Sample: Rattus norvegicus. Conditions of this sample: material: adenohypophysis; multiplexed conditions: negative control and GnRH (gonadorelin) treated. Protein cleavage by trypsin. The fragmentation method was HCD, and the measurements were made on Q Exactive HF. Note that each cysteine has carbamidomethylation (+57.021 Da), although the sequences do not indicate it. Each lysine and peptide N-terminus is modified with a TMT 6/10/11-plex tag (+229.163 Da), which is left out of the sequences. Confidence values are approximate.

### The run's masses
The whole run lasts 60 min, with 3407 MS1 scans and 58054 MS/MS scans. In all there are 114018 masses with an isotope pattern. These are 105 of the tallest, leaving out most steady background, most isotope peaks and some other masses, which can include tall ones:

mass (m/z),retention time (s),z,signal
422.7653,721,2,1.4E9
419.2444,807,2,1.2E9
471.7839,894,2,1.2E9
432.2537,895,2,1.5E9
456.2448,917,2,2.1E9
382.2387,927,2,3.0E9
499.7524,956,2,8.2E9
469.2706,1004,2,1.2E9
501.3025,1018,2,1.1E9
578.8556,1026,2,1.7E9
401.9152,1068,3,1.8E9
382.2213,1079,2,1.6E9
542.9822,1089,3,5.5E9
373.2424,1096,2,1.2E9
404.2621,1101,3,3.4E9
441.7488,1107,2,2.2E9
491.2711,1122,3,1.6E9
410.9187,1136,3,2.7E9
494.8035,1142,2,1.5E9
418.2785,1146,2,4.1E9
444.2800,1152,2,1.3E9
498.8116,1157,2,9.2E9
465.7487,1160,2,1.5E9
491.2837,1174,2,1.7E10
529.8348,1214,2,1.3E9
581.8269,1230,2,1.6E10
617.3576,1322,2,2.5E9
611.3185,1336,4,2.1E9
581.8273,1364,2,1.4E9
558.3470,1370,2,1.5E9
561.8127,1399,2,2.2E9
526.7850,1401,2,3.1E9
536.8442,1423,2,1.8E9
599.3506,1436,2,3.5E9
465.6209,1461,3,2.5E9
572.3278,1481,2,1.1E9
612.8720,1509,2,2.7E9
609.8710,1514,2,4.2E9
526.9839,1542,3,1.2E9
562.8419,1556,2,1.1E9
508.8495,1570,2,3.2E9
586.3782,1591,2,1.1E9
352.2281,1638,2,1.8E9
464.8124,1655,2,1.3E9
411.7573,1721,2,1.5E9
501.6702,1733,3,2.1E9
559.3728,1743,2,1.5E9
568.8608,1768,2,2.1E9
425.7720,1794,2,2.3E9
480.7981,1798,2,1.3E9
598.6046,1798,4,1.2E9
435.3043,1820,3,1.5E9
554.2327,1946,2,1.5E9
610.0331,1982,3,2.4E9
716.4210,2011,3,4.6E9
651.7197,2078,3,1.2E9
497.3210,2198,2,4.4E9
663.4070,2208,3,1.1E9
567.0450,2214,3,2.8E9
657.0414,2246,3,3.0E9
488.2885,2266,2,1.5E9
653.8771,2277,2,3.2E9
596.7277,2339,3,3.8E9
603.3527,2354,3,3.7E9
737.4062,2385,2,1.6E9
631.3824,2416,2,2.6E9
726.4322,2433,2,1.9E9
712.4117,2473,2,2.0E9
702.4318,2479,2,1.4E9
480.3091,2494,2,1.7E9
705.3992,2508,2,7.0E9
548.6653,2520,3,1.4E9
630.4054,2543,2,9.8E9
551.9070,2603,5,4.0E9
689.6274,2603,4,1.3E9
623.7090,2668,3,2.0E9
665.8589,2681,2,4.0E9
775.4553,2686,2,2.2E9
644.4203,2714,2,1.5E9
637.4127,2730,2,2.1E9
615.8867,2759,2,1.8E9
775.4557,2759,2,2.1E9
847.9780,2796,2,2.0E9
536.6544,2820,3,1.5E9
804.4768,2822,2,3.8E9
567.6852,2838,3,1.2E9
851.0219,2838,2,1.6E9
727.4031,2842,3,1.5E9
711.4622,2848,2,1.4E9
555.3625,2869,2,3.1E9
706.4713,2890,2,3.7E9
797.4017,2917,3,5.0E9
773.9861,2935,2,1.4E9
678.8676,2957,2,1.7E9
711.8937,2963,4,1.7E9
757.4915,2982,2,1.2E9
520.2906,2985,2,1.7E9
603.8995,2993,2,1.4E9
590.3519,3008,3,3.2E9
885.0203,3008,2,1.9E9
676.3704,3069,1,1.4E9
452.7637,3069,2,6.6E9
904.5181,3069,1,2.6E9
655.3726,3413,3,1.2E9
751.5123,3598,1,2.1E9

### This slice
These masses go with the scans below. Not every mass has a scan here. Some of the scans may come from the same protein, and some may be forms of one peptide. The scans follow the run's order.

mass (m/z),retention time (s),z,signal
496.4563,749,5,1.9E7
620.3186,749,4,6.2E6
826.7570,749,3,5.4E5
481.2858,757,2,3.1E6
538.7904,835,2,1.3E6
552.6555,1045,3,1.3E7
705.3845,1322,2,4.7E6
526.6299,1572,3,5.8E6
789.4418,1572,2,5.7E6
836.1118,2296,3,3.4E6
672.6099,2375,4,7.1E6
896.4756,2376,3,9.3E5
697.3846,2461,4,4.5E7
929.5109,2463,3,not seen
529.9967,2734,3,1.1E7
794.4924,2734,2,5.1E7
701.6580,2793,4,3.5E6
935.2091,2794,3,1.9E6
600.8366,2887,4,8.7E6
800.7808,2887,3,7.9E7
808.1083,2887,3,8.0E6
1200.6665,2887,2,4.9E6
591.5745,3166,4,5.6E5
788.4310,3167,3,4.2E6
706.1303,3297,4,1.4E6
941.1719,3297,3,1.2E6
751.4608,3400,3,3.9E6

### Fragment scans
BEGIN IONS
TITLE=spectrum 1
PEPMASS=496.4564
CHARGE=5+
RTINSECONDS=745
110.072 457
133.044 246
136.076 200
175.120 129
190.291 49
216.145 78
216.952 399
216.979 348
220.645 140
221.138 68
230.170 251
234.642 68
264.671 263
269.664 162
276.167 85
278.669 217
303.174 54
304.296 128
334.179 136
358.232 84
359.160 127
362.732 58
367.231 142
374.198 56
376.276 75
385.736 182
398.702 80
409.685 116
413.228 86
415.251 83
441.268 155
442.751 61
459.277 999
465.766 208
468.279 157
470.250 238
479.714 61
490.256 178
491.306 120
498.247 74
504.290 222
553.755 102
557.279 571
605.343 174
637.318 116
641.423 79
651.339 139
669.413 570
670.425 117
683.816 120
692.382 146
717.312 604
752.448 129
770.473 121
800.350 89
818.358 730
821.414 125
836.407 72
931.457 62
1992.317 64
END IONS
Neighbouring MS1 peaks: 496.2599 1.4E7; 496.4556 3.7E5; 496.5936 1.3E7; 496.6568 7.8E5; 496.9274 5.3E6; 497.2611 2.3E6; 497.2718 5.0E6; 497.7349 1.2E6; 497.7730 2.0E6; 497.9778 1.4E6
Ion assignments:
376.276 → y1 +K
491.306 → y2 +D
651.339 → y3 +C
553.755 → y7++
683.816 → y9++ +PY
637.318 → y12+++ +GEK
468.279 → b2 +TH
234.642 → b2++
605.343 → b7++
276.167 → b3-H2O++
110.072 → imm. H
133.044 → imm. C(cam)
136.076 → imm. Y
230.170 → whole tag
Peptide call: THTGEKPYACSHCDK
Confidence: confident
Source protein: Transcriptional repressor CTCF (Ctcf, Q9R1D1)

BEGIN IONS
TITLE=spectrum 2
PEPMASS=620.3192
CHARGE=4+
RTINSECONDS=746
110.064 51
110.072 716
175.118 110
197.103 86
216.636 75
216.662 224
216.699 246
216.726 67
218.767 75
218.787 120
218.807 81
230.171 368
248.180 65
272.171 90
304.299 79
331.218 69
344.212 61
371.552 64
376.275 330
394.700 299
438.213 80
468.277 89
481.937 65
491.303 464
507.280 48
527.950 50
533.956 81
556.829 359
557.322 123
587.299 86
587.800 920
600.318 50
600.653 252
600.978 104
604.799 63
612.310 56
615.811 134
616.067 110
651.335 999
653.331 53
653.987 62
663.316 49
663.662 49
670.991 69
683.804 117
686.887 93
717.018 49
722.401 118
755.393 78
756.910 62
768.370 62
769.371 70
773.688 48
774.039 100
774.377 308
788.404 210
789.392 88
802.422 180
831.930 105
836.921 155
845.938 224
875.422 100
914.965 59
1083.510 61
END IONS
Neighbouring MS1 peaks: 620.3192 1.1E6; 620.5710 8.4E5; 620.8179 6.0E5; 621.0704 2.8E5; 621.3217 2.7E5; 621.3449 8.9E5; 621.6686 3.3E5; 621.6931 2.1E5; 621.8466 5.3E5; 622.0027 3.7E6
Same neutral mass as scan 1, in a different charge state and at about the same time. The peaks in common include scan 1's b2, y1, y2, y3 and y9++.
Ion assignments:
376.275 → y1 +K
491.303 → y2 +D
651.335 → y3 +C
788.404 → y4 +H
394.700 → y4++
875.422 → y5 +S
438.213 → y5++
683.804 → y9++
670.991 → y13+++
331.218 → b1 +T
468.277 → b2 +H
755.393 → b5 +TGE
556.829 → b6++ +K
371.552 → b6+++
686.887 → b8++ +PY
722.401 → b9++ +A
481.937 → b9+++
802.422 → b10++ +C
845.938 → b11++ +S
663.316 → b13+++ +HC
836.921 → b11-H2O++
615.811 → p-H2O++++
616.067 → p-NH3++++
110.072 → imm. H
230.171 → whole tag
Peptide call: THTGEKPYACSHCDK
Confidence: confident
Source protein: Transcriptional repressor CTCF (Ctcf, Q9R1D1)

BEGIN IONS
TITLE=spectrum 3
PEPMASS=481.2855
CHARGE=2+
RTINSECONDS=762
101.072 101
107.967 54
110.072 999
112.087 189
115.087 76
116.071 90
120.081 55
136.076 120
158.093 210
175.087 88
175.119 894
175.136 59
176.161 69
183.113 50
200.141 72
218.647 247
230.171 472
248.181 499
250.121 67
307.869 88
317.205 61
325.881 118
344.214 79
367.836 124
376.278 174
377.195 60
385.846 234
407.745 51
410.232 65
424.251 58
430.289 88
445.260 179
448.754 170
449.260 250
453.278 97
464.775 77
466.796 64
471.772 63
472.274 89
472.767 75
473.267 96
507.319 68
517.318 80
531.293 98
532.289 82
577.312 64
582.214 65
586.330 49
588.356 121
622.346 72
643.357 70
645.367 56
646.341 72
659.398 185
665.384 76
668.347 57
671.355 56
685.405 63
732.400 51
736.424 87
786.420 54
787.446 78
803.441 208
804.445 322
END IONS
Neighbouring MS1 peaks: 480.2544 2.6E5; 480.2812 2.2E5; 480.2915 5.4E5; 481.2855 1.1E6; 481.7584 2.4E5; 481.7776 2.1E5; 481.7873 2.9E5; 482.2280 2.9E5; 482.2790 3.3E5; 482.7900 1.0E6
Ion assignments:
175.119 → y1 +R
445.260 → y4 +AAQ
532.289 → y5 +S
645.367 → y6 +L
317.205 → b1 +S
430.289 → b2 +L
517.318 → b3 +S
588.356 → b4 +A
659.398 → b5 +A
787.446 → b6 +Q
158.093 → y1-NH3
472.274 → p-H2O++
472.767 → p-NH3++
101.072 → imm. Q
112.087 → imm. R-NH3
230.171 → whole tag
Peptide call: SLSAAQR
Confidence: confident
Source protein: Rho GTPase-activating protein 10 (Arhgap10, A6IYL0)

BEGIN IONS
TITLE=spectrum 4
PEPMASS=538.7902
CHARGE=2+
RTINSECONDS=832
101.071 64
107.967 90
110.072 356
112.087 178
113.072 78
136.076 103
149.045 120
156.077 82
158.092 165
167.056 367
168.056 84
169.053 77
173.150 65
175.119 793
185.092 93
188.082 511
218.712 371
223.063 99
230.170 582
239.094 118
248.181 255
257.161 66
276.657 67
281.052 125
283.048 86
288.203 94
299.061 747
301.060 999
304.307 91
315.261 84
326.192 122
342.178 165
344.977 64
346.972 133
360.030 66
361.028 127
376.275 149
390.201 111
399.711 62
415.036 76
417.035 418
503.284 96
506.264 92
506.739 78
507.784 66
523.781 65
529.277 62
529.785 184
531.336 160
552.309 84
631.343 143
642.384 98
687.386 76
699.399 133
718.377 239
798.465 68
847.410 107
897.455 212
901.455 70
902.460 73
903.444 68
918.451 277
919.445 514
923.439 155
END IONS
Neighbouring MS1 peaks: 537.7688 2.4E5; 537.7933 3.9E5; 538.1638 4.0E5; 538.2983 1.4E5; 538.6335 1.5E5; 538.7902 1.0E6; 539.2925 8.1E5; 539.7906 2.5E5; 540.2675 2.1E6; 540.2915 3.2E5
Ion assignments:
175.119 → y1 +R
687.386 → y6
390.201 → b1 +C
503.284 → b2 +L
631.343 → b3 +Q
718.377 → b4 +S
902.460 → b6 +PS
158.092 → y1-NH3
342.178 → y3-NH3
529.785 → p-H2O++
101.071 → imm. Q
112.087 → imm. R-NH3
230.170 → whole tag
Peptide call: CLQSPSR
Confidence: fairly confident
Source protein: Bromodomain and PHD finger containing, 3 (Brpf3, A0A8I6AAK8)

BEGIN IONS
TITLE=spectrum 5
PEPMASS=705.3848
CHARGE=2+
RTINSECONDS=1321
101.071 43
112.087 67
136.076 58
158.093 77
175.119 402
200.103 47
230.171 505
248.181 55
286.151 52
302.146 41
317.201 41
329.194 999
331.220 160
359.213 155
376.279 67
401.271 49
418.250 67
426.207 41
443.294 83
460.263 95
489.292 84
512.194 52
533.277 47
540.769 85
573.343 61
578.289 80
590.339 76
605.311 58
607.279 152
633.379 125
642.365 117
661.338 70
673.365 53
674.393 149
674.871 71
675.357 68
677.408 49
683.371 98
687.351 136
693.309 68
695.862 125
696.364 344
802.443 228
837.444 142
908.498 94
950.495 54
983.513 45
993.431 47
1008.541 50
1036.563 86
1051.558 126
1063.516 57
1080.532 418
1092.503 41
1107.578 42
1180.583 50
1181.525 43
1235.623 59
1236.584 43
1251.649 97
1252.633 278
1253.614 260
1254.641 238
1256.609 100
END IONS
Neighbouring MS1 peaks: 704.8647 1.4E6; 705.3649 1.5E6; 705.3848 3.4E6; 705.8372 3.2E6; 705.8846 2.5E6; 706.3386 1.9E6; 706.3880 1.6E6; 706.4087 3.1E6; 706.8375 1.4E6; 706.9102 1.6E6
Ion assignments:
175.119 → y1 +R
950.495 → y8
1051.558 → y9 +T
359.213 → b1 +E
460.263 → b2 +T
573.343 → b3 +L
674.393 → b4 +T
837.444 → b5 +Y
908.498 → b6 +A
1036.563 → b7 +Q
1107.578 → b8 +A
1235.623 → b9 +Q
158.093 → y1-NH3
286.151 → y2-NH3
331.220 → a1
696.364 → p-H2O++
101.071 → imm. Q
112.087 → imm. R-NH3
136.076 → imm. Y
230.171 → whole tag
Peptide call: ETLTYAQAQR
Confidence: confident
Source protein: Bromodomain and PHD finger containing, 3 (Brpf3, A0A8I6AAK8)

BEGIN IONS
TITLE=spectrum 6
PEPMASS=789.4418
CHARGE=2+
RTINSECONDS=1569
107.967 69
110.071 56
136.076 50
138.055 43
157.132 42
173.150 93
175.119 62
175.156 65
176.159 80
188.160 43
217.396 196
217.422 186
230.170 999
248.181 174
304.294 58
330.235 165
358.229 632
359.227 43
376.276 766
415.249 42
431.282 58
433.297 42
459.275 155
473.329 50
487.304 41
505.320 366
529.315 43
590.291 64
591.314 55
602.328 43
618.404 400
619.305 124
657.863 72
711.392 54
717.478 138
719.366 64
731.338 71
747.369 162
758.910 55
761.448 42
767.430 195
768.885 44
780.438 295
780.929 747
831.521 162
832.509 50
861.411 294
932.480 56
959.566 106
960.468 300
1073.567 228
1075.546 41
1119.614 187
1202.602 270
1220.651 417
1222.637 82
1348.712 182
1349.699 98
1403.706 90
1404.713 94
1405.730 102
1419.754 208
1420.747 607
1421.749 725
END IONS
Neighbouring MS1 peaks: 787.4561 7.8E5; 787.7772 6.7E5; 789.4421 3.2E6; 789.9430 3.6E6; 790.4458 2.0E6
Ion assignments:
376.276 → y1 +K
505.320 → y2 +E
618.404 → y3 +L
717.478 → y4 +V
831.521 → y5 +N
959.566 → y6 +Q
1119.614 → y7 +C
1220.651 → y8 +T
358.229 → b1 +Q
459.275 → b2 +T
619.305 → b3 +C
747.369 → b4 +Q
861.411 → b5 +N
960.468 → b6 +V
1073.567 → b7 +L
1202.602 → b8 +E
487.304 → y2-H2O
602.328 → y8-NH3++
330.235 → a1
431.282 → a2
591.314 → a3
932.480 → a6
780.438 → p-H2O++
780.929 → p-NH3++
230.170 → whole tag
Peptide call: QTCQNVLEK
Confidence: confident
Source protein: Unconventional myosin-Va (Myo5a, Q9QYF3)

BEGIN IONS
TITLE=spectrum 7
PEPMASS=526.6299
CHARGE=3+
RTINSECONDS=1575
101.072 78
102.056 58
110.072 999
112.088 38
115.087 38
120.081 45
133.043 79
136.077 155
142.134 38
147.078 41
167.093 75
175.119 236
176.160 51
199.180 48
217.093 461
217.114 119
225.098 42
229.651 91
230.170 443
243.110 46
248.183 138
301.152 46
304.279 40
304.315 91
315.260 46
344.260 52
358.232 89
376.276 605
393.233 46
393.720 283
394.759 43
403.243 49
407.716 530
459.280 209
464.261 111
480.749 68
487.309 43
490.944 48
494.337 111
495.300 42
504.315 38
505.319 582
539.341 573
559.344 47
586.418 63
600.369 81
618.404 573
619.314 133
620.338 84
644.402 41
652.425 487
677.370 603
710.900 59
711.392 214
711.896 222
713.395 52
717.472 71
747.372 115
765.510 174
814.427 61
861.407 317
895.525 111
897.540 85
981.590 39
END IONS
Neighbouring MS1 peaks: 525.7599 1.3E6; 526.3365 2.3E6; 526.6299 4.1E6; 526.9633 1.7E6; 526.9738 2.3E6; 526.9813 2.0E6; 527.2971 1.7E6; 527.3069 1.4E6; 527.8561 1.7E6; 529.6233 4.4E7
The same neutral mass as scan 6, at another charge and at about the same time. Shared peaks include scan 6's b2, b3, b4, b5, y1, y2, y3 and y4.
Ion assignments:
376.276 → y1 +K
505.319 → y2 +E
618.404 → y3 +L
717.472 → y4 +V
358.232 → b1 +Q
459.280 → b2 +T
619.314 → b3 +C
747.372 → b4 +Q
861.407 → b5 +N
487.309 → y2-H2O
101.072 → imm. Q
102.056 → imm. E
133.043 → imm. C(cam)
230.170 → whole tag
Peptide call: QTCQNVLEK
Confidence: confident
Source protein: Unconventional myosin-Va (Myo5a, Q9QYF3)
Looks chimeric with: STTTGHLIYK [z=3] - y2 539.341, y3 652.425, b5 677.370, y4 765.510, b6 814.427

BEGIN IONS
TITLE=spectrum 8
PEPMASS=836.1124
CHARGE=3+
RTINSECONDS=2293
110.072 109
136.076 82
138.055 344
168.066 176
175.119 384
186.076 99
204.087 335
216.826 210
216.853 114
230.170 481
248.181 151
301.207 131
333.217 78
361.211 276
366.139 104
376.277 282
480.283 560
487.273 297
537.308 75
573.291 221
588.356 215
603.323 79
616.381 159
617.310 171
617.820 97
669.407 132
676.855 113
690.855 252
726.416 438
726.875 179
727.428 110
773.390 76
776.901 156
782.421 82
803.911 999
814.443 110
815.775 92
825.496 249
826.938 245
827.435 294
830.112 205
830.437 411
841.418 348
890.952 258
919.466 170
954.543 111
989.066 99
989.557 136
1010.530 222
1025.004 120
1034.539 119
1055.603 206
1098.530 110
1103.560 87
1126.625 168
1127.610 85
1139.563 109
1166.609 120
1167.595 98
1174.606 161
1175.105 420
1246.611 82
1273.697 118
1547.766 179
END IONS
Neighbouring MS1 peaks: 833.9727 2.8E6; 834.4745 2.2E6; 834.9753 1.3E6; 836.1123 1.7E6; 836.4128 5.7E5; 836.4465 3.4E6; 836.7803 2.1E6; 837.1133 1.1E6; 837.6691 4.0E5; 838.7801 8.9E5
Ion assignments:
175.119 → y1 +R
669.407 → y6
825.496 → y7 +R
954.543 → y8 +E
1055.603 → y9 +T
1126.625 → y10 +A
1273.697 → y11 +F
1547.766 → y13 +NC
1010.530 → y15++ +KD
1103.560 → y17++ +AD
301.207 → b1 +A
487.273 → b3 +AD
480.283 → b5++ +KD
537.308 → b6++ +N
617.310 → b7++ +C
690.855 → b8++ +F
776.901 → b10++ +AT
841.418 → b11++ +E
919.466 → b12++ +R
1025.004 → b14++ +PN
1166.609 → b17++ +LVA
830.112 → p-H2O+++
830.437 → p-NH3+++
230.170 → whole tag
Peptide call: AADKDNCFATERPNLVAR
Confidence: leaning

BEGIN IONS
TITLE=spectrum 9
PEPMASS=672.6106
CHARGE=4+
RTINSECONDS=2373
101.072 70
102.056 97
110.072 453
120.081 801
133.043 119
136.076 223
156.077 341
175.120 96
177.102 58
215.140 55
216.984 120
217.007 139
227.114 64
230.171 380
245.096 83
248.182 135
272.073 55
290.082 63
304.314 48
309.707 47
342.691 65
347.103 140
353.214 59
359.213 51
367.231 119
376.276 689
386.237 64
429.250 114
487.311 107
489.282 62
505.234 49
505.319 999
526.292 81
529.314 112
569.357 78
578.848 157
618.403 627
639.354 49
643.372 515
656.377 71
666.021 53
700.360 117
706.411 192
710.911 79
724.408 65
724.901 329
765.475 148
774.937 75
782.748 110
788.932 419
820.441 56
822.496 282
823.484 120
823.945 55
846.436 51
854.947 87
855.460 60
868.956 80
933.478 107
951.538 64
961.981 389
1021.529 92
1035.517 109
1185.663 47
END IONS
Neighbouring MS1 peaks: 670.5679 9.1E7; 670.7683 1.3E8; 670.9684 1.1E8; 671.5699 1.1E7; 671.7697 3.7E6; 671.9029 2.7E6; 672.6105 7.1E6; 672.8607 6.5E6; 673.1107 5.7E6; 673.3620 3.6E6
Ion assignments:
376.276 → y1 +K
505.319 → y2 +E
618.403 → y3 +L
309.707 → y3++
765.475 → y4 +F
822.496 → y5 +G
951.538 → y6 +E
367.231 → b1 +H
700.360 → b4 +FAD
529.314 → b5++ +K
353.214 → b5+++
578.848 → b6++ +V
386.237 → b6+++
643.372 → b7++ +E
429.250 → b7+++
724.901 → b8++ +Y
788.932 → b9++ +Q
526.292 → b9+++
868.956 → b10++ +C
933.478 → b11++ +E
961.981 → b12++ +G
1035.517 → b13++ +F
487.311 → y2-H2O
272.073 → internal-CE-H2O
290.082 → internal-CE
347.103 → internal-CEG
101.072 → imm. Q
102.056 → imm. E
110.072 → imm. H
120.081 → imm. F
133.043 → imm. C(cam)
136.076 → imm. Y
230.171 → whole tag
Peptide call: HFADKVEYQCEGFLEK
Confidence: confident
Source protein: Unconventional myosin-Va (Myo5a, Q9QYF3)

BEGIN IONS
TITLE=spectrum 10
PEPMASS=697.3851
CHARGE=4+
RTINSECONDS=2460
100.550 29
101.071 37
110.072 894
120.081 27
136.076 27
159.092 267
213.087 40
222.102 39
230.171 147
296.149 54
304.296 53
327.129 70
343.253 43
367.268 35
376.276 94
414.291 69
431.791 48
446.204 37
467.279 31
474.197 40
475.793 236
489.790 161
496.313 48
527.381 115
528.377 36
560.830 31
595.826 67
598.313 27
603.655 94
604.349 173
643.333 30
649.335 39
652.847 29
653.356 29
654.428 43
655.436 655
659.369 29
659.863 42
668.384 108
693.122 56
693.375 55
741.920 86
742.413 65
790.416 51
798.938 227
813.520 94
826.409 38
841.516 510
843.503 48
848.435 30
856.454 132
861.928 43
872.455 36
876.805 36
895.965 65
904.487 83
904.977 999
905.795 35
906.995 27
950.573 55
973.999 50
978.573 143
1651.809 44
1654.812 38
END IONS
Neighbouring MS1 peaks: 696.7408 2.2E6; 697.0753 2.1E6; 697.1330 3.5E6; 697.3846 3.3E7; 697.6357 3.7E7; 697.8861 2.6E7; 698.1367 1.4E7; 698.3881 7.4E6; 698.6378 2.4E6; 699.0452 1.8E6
Ion assignments:
376.276 → y1 +K
367.268 → y2++ +K
431.791 → y3++ +E
496.313 → y4++ +E
560.830 → y5++ +E
604.349 → y6++ +S
668.384 → y7++ +Q
741.920 → y8++ +F
798.938 → y9++ +N
856.454 → y10++ +D
904.977 → y11++ +P
603.655 → y11+++
649.335 → y12+++ +H
343.253 → b1 +L
414.291 → b2 +A
527.381 → b3 +L
655.436 → b4 +Q
841.516 → b5 +W
978.573 → b6 +H
489.790 → b6++
595.826 → b8++ +PD
652.847 → b9++ +N
790.416 → b11++ +FQ
659.369 → y7-H2O++
659.863 → y7-NH3++
895.965 → y11-H2O++
813.520 → a5
950.573 → a6
693.122 → p-NH3++++
213.087 → internal-PD
327.129 → internal-PDN
474.197 → internal-PDNF
101.071 → imm. Q
110.072 → imm. H
120.081 → imm. F
159.092 → imm. W
230.171 → whole tag
693.375 → p-NH3++++ isotope
Peptide call: LALQWHPDNFQSEEEKK
Confidence: confident
Source protein: DnaJ homolog subfamily C member 3 (Dnajc3, Q9R0T3)

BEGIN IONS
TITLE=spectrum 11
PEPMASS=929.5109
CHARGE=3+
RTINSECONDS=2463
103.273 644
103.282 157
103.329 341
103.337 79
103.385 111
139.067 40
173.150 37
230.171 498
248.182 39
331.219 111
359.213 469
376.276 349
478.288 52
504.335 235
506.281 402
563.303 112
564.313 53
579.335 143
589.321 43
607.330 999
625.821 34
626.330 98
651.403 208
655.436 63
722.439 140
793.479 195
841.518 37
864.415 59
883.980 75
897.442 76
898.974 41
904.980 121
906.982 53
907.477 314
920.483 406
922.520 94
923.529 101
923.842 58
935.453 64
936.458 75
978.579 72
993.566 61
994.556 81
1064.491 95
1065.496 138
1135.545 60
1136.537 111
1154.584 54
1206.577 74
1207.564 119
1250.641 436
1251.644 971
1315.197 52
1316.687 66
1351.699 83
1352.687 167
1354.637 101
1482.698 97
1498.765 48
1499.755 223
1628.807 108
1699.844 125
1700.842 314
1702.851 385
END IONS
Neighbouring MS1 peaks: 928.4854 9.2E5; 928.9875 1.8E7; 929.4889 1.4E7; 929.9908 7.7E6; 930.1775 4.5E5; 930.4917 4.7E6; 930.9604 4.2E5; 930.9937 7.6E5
The same neutral mass as scan 10, at another charge and at about the same time. Recurring here: scan 10's b4, b5, b6, y1 and y11++.
Ion assignments:
376.276 → y1 +K
904.980 → y11++
655.436 → b4
841.518 → b5 +W
978.579 → b6 +H
923.842 → p-NH3+++
230.171 → whole tag
Peptide call: LALQWHPDNFQSEEEKK
Confidence: fairly confident
Source protein: DnaJ homolog subfamily C member 3 (Dnajc3, Q9R0T3)

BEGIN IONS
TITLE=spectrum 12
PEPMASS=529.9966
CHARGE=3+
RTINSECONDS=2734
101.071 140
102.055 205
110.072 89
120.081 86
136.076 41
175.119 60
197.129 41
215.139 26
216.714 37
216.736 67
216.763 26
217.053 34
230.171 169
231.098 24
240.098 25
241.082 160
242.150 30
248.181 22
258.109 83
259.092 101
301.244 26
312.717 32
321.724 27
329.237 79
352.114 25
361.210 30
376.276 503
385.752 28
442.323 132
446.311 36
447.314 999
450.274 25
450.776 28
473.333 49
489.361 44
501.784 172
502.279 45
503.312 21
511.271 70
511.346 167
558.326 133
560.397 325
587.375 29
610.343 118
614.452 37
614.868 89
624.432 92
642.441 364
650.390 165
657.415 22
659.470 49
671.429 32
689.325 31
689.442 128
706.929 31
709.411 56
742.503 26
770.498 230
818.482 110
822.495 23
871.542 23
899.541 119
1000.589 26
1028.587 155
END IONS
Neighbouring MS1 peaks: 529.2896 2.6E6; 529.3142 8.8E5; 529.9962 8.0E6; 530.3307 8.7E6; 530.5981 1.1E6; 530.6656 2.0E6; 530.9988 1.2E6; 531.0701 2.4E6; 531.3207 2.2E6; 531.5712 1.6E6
Ion assignments:
376.276 → y1 +K
447.314 → y2 +A
560.397 → y3 +I
689.442 → y4 +E
818.482 → y5 +E
329.237 → b1 +V
442.323 → b2 +L
642.441 → b4 +SL
770.498 → b5 +Q
899.541 → b6 +E
1028.587 → b7 +E
671.429 → y4-H2O
511.346 → b3-H2O
624.432 → b4-H2O
301.244 → a1
742.503 → a5
871.542 → a6
1000.589 → a7
231.098 → internal-EE-CO
240.098 → internal-QE-H2O
241.082 → internal-EE-H2O
242.150 → internal-LQ
258.109 → internal-QE
259.092 → internal-EE
101.071 → imm. Q
102.055 → imm. E
230.171 → whole tag
Peptide call: VLSLQEEIAK
Confidence: confident
Source protein: Unconventional myosin-Va (Myo5a, Q9QYF3)

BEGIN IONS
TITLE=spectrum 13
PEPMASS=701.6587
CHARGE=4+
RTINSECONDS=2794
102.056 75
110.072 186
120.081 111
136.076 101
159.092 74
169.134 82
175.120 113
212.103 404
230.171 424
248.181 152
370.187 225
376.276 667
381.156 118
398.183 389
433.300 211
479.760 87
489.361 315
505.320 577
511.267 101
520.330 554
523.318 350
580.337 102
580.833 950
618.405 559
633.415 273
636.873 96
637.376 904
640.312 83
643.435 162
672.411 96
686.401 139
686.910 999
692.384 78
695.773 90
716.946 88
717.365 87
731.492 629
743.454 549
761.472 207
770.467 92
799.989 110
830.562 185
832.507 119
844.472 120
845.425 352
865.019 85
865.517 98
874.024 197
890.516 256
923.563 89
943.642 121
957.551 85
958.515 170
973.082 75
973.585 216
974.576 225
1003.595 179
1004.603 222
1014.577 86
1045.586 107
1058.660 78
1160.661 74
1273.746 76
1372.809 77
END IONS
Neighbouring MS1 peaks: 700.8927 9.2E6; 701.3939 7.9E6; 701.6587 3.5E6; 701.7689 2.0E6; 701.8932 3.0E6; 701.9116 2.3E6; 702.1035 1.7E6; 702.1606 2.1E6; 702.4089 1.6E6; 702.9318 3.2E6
Ion assignments:
376.276 → y1 +K
489.361 → y2 +L
716.946 → y8++
874.024 → y11++ +SNL
923.563 → y12++ +V
717.365 → b4
845.425 → b5 +Q
958.515 → b6 +L
865.019 → y11-H2O++
865.517 → y11-NH3++
102.056 → imm. E
230.171 → whole tag
Peptide call: QETEQLVSNLKEENTLLK
Confidence: fairly confident
Source protein: Unconventional myosin-Va (Myo5a, Q9QYF3)
Looks chimeric with: KLTEDDLVLLEK [z=3] - y2 505.320, y3 618.405, y4 731.492, y5 830.562, y6 943.642, b6 1160.661, b7 1273.746, b8 1372.809

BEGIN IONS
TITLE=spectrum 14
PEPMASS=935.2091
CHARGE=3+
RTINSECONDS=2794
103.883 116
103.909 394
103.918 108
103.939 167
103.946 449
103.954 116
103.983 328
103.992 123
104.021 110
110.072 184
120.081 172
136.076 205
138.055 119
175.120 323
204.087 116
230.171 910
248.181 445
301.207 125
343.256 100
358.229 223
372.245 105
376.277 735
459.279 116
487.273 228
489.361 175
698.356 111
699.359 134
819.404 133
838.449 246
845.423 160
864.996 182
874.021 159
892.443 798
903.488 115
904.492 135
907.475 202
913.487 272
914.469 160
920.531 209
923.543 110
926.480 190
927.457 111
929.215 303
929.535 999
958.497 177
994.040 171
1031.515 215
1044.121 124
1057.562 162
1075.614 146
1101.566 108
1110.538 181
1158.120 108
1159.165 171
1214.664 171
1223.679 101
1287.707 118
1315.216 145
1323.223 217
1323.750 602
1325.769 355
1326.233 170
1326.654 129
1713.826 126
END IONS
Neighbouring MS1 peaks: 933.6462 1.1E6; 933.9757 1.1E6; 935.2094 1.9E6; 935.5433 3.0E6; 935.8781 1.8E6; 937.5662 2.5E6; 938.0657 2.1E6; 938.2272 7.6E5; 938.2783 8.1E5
The same neutral mass as scan 13, in a different charge state and at about the same time. The peaks in common include that scan's b5, b6, y1, y2, y11++ and y12++.
Ion assignments:
376.277 → y1 +K
489.361 → y2 +L
1075.614 → y7
874.021 → y11++
923.543 → y12++ +V
1044.121 → y14++ +QL
1159.165 → y16++ +TE
1223.679 → y17++ +E
358.229 → b1 +Q
487.273 → b2 +E
845.423 → b5 +TEQ
958.497 → b6 +L
1057.562 → b7 +V
864.996 → b11++
929.535 → b12++ +E
994.040 → b13++ +E
1101.566 → b15++ +NT
1158.120 → b16++ +L
1214.664 → b17++ +L
699.359 → b4-H2O
920.531 → b12-H2O++
459.279 → a2
929.215 → p-H2O+++
230.171 → whole tag
Peptide call: QETEQLVSNLKEENTLLK
Confidence: confident
Source protein: Unconventional myosin-Va (Myo5a, Q9QYF3)

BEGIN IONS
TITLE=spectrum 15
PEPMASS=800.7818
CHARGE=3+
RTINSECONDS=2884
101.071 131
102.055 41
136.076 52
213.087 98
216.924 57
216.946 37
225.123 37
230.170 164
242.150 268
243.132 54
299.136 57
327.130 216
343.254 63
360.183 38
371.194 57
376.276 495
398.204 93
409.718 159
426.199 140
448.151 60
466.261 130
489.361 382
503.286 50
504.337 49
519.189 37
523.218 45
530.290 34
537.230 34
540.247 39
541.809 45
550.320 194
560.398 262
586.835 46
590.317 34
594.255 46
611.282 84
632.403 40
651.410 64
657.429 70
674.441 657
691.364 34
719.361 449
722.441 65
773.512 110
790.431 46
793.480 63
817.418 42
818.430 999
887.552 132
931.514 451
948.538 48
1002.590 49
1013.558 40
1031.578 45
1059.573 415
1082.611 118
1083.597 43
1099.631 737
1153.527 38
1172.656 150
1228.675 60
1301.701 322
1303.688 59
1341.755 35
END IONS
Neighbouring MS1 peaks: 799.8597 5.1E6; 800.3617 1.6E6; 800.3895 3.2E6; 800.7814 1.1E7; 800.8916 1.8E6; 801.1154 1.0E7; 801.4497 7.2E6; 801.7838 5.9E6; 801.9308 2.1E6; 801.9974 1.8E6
Ion assignments:
376.276 → y1 +K
489.361 → y2 +L
560.398 → y3 +A
674.441 → y4 +N
773.512 → y5 +V
887.552 → y6 +N
1099.631 → y8 +PD
550.320 → y8++
1228.675 → y9 +E
1341.755 → y10 +L
343.254 → b1 +I
503.286 → b2 +C
590.317 → b3 +S
719.361 → b4 +E
818.430 → b5 +V
931.514 → b6 +L
1059.573 → b7 +Q
1172.656 → b8 +L
1301.701 → b9 +E
1082.611 → y8-NH3
541.809 → y8-NH3++
691.364 → a4
790.431 → a5
1031.578 → a7
213.087 → internal-PD
225.123 → internal-LE-H2O
242.150 → internal-LQ
243.132 → internal-LE
327.130 → internal-PDN
371.194 → internal-QLE
426.199 → internal-PDNV
611.282 → internal-PDNVNA
101.071 → imm. Q
102.055 → imm. E
230.170 → whole tag
Peptide call: ICSEVLQLEPDNVNALK
Confidence: confident
Source protein: DnaJ homolog subfamily C member 3 (Dnajc3, Q9R0T3)

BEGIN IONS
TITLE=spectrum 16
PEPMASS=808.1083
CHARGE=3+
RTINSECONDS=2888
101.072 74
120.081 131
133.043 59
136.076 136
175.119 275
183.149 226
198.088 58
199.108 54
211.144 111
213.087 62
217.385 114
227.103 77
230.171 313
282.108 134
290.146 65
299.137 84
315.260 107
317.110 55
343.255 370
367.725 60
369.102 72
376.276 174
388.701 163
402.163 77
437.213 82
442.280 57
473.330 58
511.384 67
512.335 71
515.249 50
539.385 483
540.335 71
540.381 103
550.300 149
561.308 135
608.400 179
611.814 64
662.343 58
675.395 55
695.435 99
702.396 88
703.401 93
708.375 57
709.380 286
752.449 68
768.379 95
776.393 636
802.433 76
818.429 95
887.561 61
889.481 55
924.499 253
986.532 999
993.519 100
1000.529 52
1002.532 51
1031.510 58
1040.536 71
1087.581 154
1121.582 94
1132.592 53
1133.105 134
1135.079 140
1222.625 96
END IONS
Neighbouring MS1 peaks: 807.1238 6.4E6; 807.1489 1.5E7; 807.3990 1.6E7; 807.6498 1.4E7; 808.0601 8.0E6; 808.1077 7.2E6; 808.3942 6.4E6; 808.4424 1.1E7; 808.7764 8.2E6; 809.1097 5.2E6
Ion assignments:
376.276 → y1 +K
887.561 → y6
561.308 → y8++ +PD[+21.9819]
1040.536 → y16++
343.255 → b1 +I
818.429 → b5
315.260 → a1
802.433 → p-NH3+++
101.072 → imm. Q
133.043 → imm. C(cam)
230.171 → whole tag
Peptide call: ICSEVLQLEPDNVNALK and a sodium ion in place of a proton (+21.982 Da), position not fixed by the fragments
Confidence: doubtful
Source protein: DnaJ homolog subfamily C member 3 (Dnajc3, Q9R0T3), if the peptide is right

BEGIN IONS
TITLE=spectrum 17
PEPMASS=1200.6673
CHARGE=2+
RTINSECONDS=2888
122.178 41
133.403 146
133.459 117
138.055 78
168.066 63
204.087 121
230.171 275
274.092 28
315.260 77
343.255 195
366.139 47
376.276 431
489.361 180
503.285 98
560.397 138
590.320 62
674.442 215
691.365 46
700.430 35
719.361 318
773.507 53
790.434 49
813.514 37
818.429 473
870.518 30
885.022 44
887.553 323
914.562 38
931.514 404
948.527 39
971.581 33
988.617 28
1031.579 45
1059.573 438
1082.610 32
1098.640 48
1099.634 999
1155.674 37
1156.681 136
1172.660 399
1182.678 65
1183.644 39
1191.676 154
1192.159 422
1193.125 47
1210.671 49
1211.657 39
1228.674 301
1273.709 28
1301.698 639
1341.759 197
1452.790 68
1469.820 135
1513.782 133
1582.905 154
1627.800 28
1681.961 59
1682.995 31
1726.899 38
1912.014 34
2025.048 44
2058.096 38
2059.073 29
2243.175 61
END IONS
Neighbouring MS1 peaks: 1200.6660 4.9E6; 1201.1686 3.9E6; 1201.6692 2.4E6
The same neutral mass as scan 15, at another charge and at about the same time. Recurring here: that scan's y2, y3, y4, y5, y6, y8, y9 and y10.
Ion assignments:
376.276 → y1 +K
489.361 → y2 +L
560.397 → y3 +A
674.442 → y4 +N
773.507 → y5 +V
887.553 → y6 +N
1099.634 → y8 +PD
1228.674 → y9 +E
1341.759 → y10 +L
1469.820 → y11 +Q
1582.905 → y12 +L
1681.961 → y13 +V
343.255 → b1 +I
503.285 → b2 +C
590.320 → b3 +S
719.361 → b4 +E
818.429 → b5 +V
931.514 → b6 +L
1059.573 → b7 +Q
1172.660 → b8 +L
1301.698 → b9 +E
1513.782 → b11 +PD
1726.899 → b13 +NV
2025.048 → b16 +NAL
870.518 → y6-NH3
1082.610 → y8-NH3
1210.671 → y9-H2O
1211.657 → y9-NH3
1452.790 → y11-NH3
315.260 → a1
691.365 → a4
790.434 → a5
1031.579 → a7
1273.709 → a9
1192.159 → p-NH3++
230.171 → whole tag
Peptide call: ICSEVLQLEPDNVNALK
Confidence: confident
Source protein: DnaJ homolog subfamily C member 3 (Dnajc3, Q9R0T3)

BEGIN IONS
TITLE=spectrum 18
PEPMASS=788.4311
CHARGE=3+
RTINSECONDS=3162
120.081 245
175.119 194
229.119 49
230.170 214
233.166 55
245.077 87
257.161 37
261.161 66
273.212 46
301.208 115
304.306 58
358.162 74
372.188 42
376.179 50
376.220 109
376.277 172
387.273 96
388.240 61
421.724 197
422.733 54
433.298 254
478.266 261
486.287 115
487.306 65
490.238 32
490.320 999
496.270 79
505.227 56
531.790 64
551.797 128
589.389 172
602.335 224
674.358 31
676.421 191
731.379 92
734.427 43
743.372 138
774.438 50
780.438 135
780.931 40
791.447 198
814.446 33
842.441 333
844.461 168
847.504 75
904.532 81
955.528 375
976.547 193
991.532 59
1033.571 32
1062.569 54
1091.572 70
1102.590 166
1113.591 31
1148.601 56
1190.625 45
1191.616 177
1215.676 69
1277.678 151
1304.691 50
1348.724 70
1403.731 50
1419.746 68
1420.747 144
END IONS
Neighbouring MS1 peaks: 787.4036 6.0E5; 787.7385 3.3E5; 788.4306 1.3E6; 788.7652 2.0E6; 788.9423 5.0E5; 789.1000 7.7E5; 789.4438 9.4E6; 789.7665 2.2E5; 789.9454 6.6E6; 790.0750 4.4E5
Ion assignments:
376.277 → y1 +K
433.298 → y2 +G
490.320 → y3 +G
589.389 → y4 +V
676.421 → y5 +S
791.447 → y6 +D
904.532 → y7 +L
1033.571 → y8 +E
1148.601 → y9 +D
301.208 → b1 +A
486.287 → b3 +NA
743.372 → b5 +PC
842.441 → b6 +V
955.528 → b7 +I
1102.590 → b8 +F
1215.676 → b9 +I
273.212 → a1
814.446 → a6
229.119 → internal-ID
233.166 → internal-IF-CO
245.077 → internal-DE
261.161 → internal-IF
358.162 → internal-IDE
505.227 → internal-FIDE
120.081 → imm. F
230.170 → whole tag
Peptide call: ANAPCVIFIDELDSVGGK
Confidence: confident
Source protein: ATP-dependent zinc metalloprotease YME1L1 (Yme1l1, Q925S8)

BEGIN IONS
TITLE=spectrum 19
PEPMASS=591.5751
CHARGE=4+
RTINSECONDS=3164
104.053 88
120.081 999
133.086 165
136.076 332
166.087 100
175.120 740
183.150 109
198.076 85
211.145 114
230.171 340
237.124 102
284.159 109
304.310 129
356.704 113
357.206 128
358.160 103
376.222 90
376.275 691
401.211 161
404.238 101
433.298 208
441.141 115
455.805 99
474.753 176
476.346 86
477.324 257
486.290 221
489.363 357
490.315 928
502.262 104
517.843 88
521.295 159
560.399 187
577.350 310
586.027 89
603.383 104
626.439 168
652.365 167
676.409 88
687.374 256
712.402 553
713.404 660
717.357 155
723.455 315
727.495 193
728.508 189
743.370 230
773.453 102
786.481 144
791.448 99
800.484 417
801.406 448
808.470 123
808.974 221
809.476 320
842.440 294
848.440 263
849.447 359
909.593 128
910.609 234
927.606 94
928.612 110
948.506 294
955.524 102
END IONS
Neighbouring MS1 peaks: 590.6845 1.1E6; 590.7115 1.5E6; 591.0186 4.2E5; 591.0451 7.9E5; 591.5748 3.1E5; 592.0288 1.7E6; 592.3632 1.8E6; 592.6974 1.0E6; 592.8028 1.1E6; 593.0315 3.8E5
Same neutral mass as scan 18, at another charge and at about the same time. Shared peaks include scan 18's b3, b5, b6, b7, y1, y2, y3 and y6.
Ion assignments:
376.275 → y1 +K
433.298 → y2 +G
490.315 → y3 +G
791.448 → y6 +DSV
486.290 → b3 +ANA
743.370 → b5 +PC
842.440 → b6 +V
955.524 → b7 +I
358.160 → internal-IDE
120.081 → imm. F
230.171 → whole tag
Peptide call: ANAPCVIFIDELDSVGGK
Confidence: confident
Source protein: ATP-dependent zinc metalloprotease YME1L1 (Yme1l1, Q925S8)

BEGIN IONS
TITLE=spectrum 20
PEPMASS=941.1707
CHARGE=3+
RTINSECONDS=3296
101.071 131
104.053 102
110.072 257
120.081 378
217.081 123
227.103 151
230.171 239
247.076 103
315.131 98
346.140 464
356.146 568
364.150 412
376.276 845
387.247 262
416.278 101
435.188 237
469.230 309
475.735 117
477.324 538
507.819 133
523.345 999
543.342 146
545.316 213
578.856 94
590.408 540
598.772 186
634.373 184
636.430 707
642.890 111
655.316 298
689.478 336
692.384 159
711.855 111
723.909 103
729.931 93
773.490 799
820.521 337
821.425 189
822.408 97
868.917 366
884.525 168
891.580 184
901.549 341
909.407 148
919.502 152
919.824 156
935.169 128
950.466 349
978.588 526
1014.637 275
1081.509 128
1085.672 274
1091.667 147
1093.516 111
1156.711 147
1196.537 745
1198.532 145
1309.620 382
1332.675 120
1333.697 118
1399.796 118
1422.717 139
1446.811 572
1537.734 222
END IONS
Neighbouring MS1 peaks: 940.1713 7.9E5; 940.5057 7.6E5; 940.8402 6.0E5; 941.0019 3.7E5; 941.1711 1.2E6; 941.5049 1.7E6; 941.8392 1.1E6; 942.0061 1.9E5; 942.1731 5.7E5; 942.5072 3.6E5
Ion assignments:
376.276 → y1 +K
523.345 → y2 +F
636.430 → y3 +L
773.490 → y4 +H
387.247 → y4++
901.549 → y5 +Q
1014.637 → y6 +L
507.819 → y6++
1085.672 → y7 +A
543.342 → y7++
1156.711 → y8 +A
578.856 → y8++
642.890 → y9++ +Q
1399.796 → y10 +D
416.278 → b2 +SV
545.316 → b3 +E
692.384 → b4 +F
821.425 → b5 +E
950.466 → b6 +E
1081.509 → b7 +M
1196.537 → b8 +D
1309.620 → b9 +I
1422.717 → b10 +L
1537.734 → b11 +D
884.525 → y5-NH3
634.373 → y9-NH3++
935.169 → p-H2O+++
247.076 → internal-MD
315.131 → internal-DQA
101.071 → imm. Q
104.053 → imm. M
110.072 → imm. H
120.081 → imm. F
230.171 → whole tag
Peptide call: SVEFEEMDILDQAALQHLFK
Confidence: confident
Source protein: UDP-glucose 4-epimerase (Gale, A0ABK0L7I7)

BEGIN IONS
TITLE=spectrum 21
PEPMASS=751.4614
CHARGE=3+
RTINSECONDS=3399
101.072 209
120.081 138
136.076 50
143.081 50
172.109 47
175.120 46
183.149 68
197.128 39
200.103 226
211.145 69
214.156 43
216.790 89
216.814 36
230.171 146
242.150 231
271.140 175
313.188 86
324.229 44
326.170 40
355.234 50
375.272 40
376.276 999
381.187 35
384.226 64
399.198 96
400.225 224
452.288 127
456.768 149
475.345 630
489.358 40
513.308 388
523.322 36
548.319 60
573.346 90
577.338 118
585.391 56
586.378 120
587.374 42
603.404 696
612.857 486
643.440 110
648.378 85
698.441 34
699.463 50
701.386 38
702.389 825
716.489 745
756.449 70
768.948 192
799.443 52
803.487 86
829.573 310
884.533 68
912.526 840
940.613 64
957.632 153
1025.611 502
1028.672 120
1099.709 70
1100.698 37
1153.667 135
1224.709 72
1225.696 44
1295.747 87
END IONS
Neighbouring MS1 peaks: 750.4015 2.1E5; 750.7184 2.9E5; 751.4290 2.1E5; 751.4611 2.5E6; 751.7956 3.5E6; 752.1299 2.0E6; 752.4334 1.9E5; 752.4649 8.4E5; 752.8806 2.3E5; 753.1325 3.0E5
Ion assignments:
376.276 → y1 +K
475.345 → y2 +V
603.404 → y3 +Q
716.489 → y4 +L
829.573 → y5 +L
957.632 → y6 +Q
1028.672 → y7 +A
1099.709 → y8 +A
573.346 → b3 +ETL
702.389 → b4 +E
799.443 → b5 +P
912.526 → b6 +L
1025.611 → b7 +I
1153.667 → b8 +Q
1224.709 → b9 +A
1295.747 → b10 +A
585.391 → y3-H2O
586.378 → y3-NH3
699.463 → y4-NH3
940.613 → y6-NH3
884.533 → a6
143.081 → internal-AA
172.109 → internal-QA-CO
183.149 → internal-PL-CO
200.103 → internal-QA
211.145 → internal-PL
214.156 → internal-IQ-CO
242.150 → internal-IQ
271.140 → internal-QAA
313.188 → internal-IQA
324.229 → internal-PLI
355.234 → internal-LIQ
384.226 → internal-IQAA
399.198 → internal-QAAQ
452.288 → internal-PLIQ
523.322 → internal-PLIQA
101.072 → imm. Q
230.171 → whole tag
Peptide call: ETLEPLIQAAQLLQVK
Confidence: confident
Source protein: Unconventional myosin-Va (Myo5a, Q9QYF3)

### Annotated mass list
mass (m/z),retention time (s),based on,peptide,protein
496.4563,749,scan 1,THTGEKPYACSHCDK,Ctcf
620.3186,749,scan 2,THTGEKPYACSHCDK,Ctcf
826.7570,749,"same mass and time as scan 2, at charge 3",THTGEKPYACSHCDK,Ctcf
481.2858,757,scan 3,SLSAAQR,Arhgap10
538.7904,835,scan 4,CLQSPSR,Brpf3
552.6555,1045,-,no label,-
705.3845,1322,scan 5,ETLTYAQAQR,Brpf3
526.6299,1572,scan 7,QTCQNVLEK,Myo5a
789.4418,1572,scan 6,QTCQNVLEK,Myo5a
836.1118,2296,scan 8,AADKDNCFATERPNLVAR (uncertain),-
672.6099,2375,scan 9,HFADKVEYQCEGFLEK,Myo5a
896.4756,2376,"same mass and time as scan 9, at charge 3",HFADKVEYQCEGFLEK,Myo5a
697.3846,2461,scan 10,LALQWHPDNFQSEEEKK,Dnajc3
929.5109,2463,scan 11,LALQWHPDNFQSEEEKK,Dnajc3
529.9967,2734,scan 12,VLSLQEEIAK,Myo5a
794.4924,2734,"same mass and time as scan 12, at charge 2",VLSLQEEIAK,Myo5a
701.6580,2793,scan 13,QETEQLVSNLKEENTLLK,Myo5a
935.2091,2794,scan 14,QETEQLVSNLKEENTLLK,Myo5a
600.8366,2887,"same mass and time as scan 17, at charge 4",ICSEVLQLEPDNVNALK,Dnajc3
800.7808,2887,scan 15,ICSEVLQLEPDNVNALK,Dnajc3
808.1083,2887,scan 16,"ICSEVLQLEPDNVNALK plus a sodium ion in place of a proton (+21.982 Da), site not determined (only a guess)","Dnajc3, if the peptide is right"
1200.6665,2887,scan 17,ICSEVLQLEPDNVNALK,Dnajc3
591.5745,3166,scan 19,ANAPCVIFIDELDSVGGK,Yme1l1
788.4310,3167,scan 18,ANAPCVIFIDELDSVGGK,Yme1l1
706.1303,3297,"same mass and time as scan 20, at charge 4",SVEFEEMDILDQAALQHLFK,Gale
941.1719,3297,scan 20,SVEFEEMDILDQAALQHLFK,Gale
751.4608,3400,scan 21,ETLEPLIQAAQLLQVK,Myo5a

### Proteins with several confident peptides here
- Scans 4 and 5: 2 peptides of Bromodomain and PHD finger containing, 3 (Brpf3, A0A8I6AAK8). These scans cover residues 159-168 and 388-394 of its 1328 residues.
- Scans 6, 7, 9, 12, 13, 14 and 21: 5 peptides of Unconventional myosin-Va (Myo5a, Q9QYF3). These scans cover residues 552-567, 725-733, 985-994, 1018-1035 and 1715-1730 of its 1828 residues.
- Scans 10, 11, 15 and 17: 2 peptides of DnaJ homolog subfamily C member 3 (Dnajc3, Q9R0T3). These scans cover residues 328-344 and 417-433 of its 504 residues. Scan 16 may belong here too.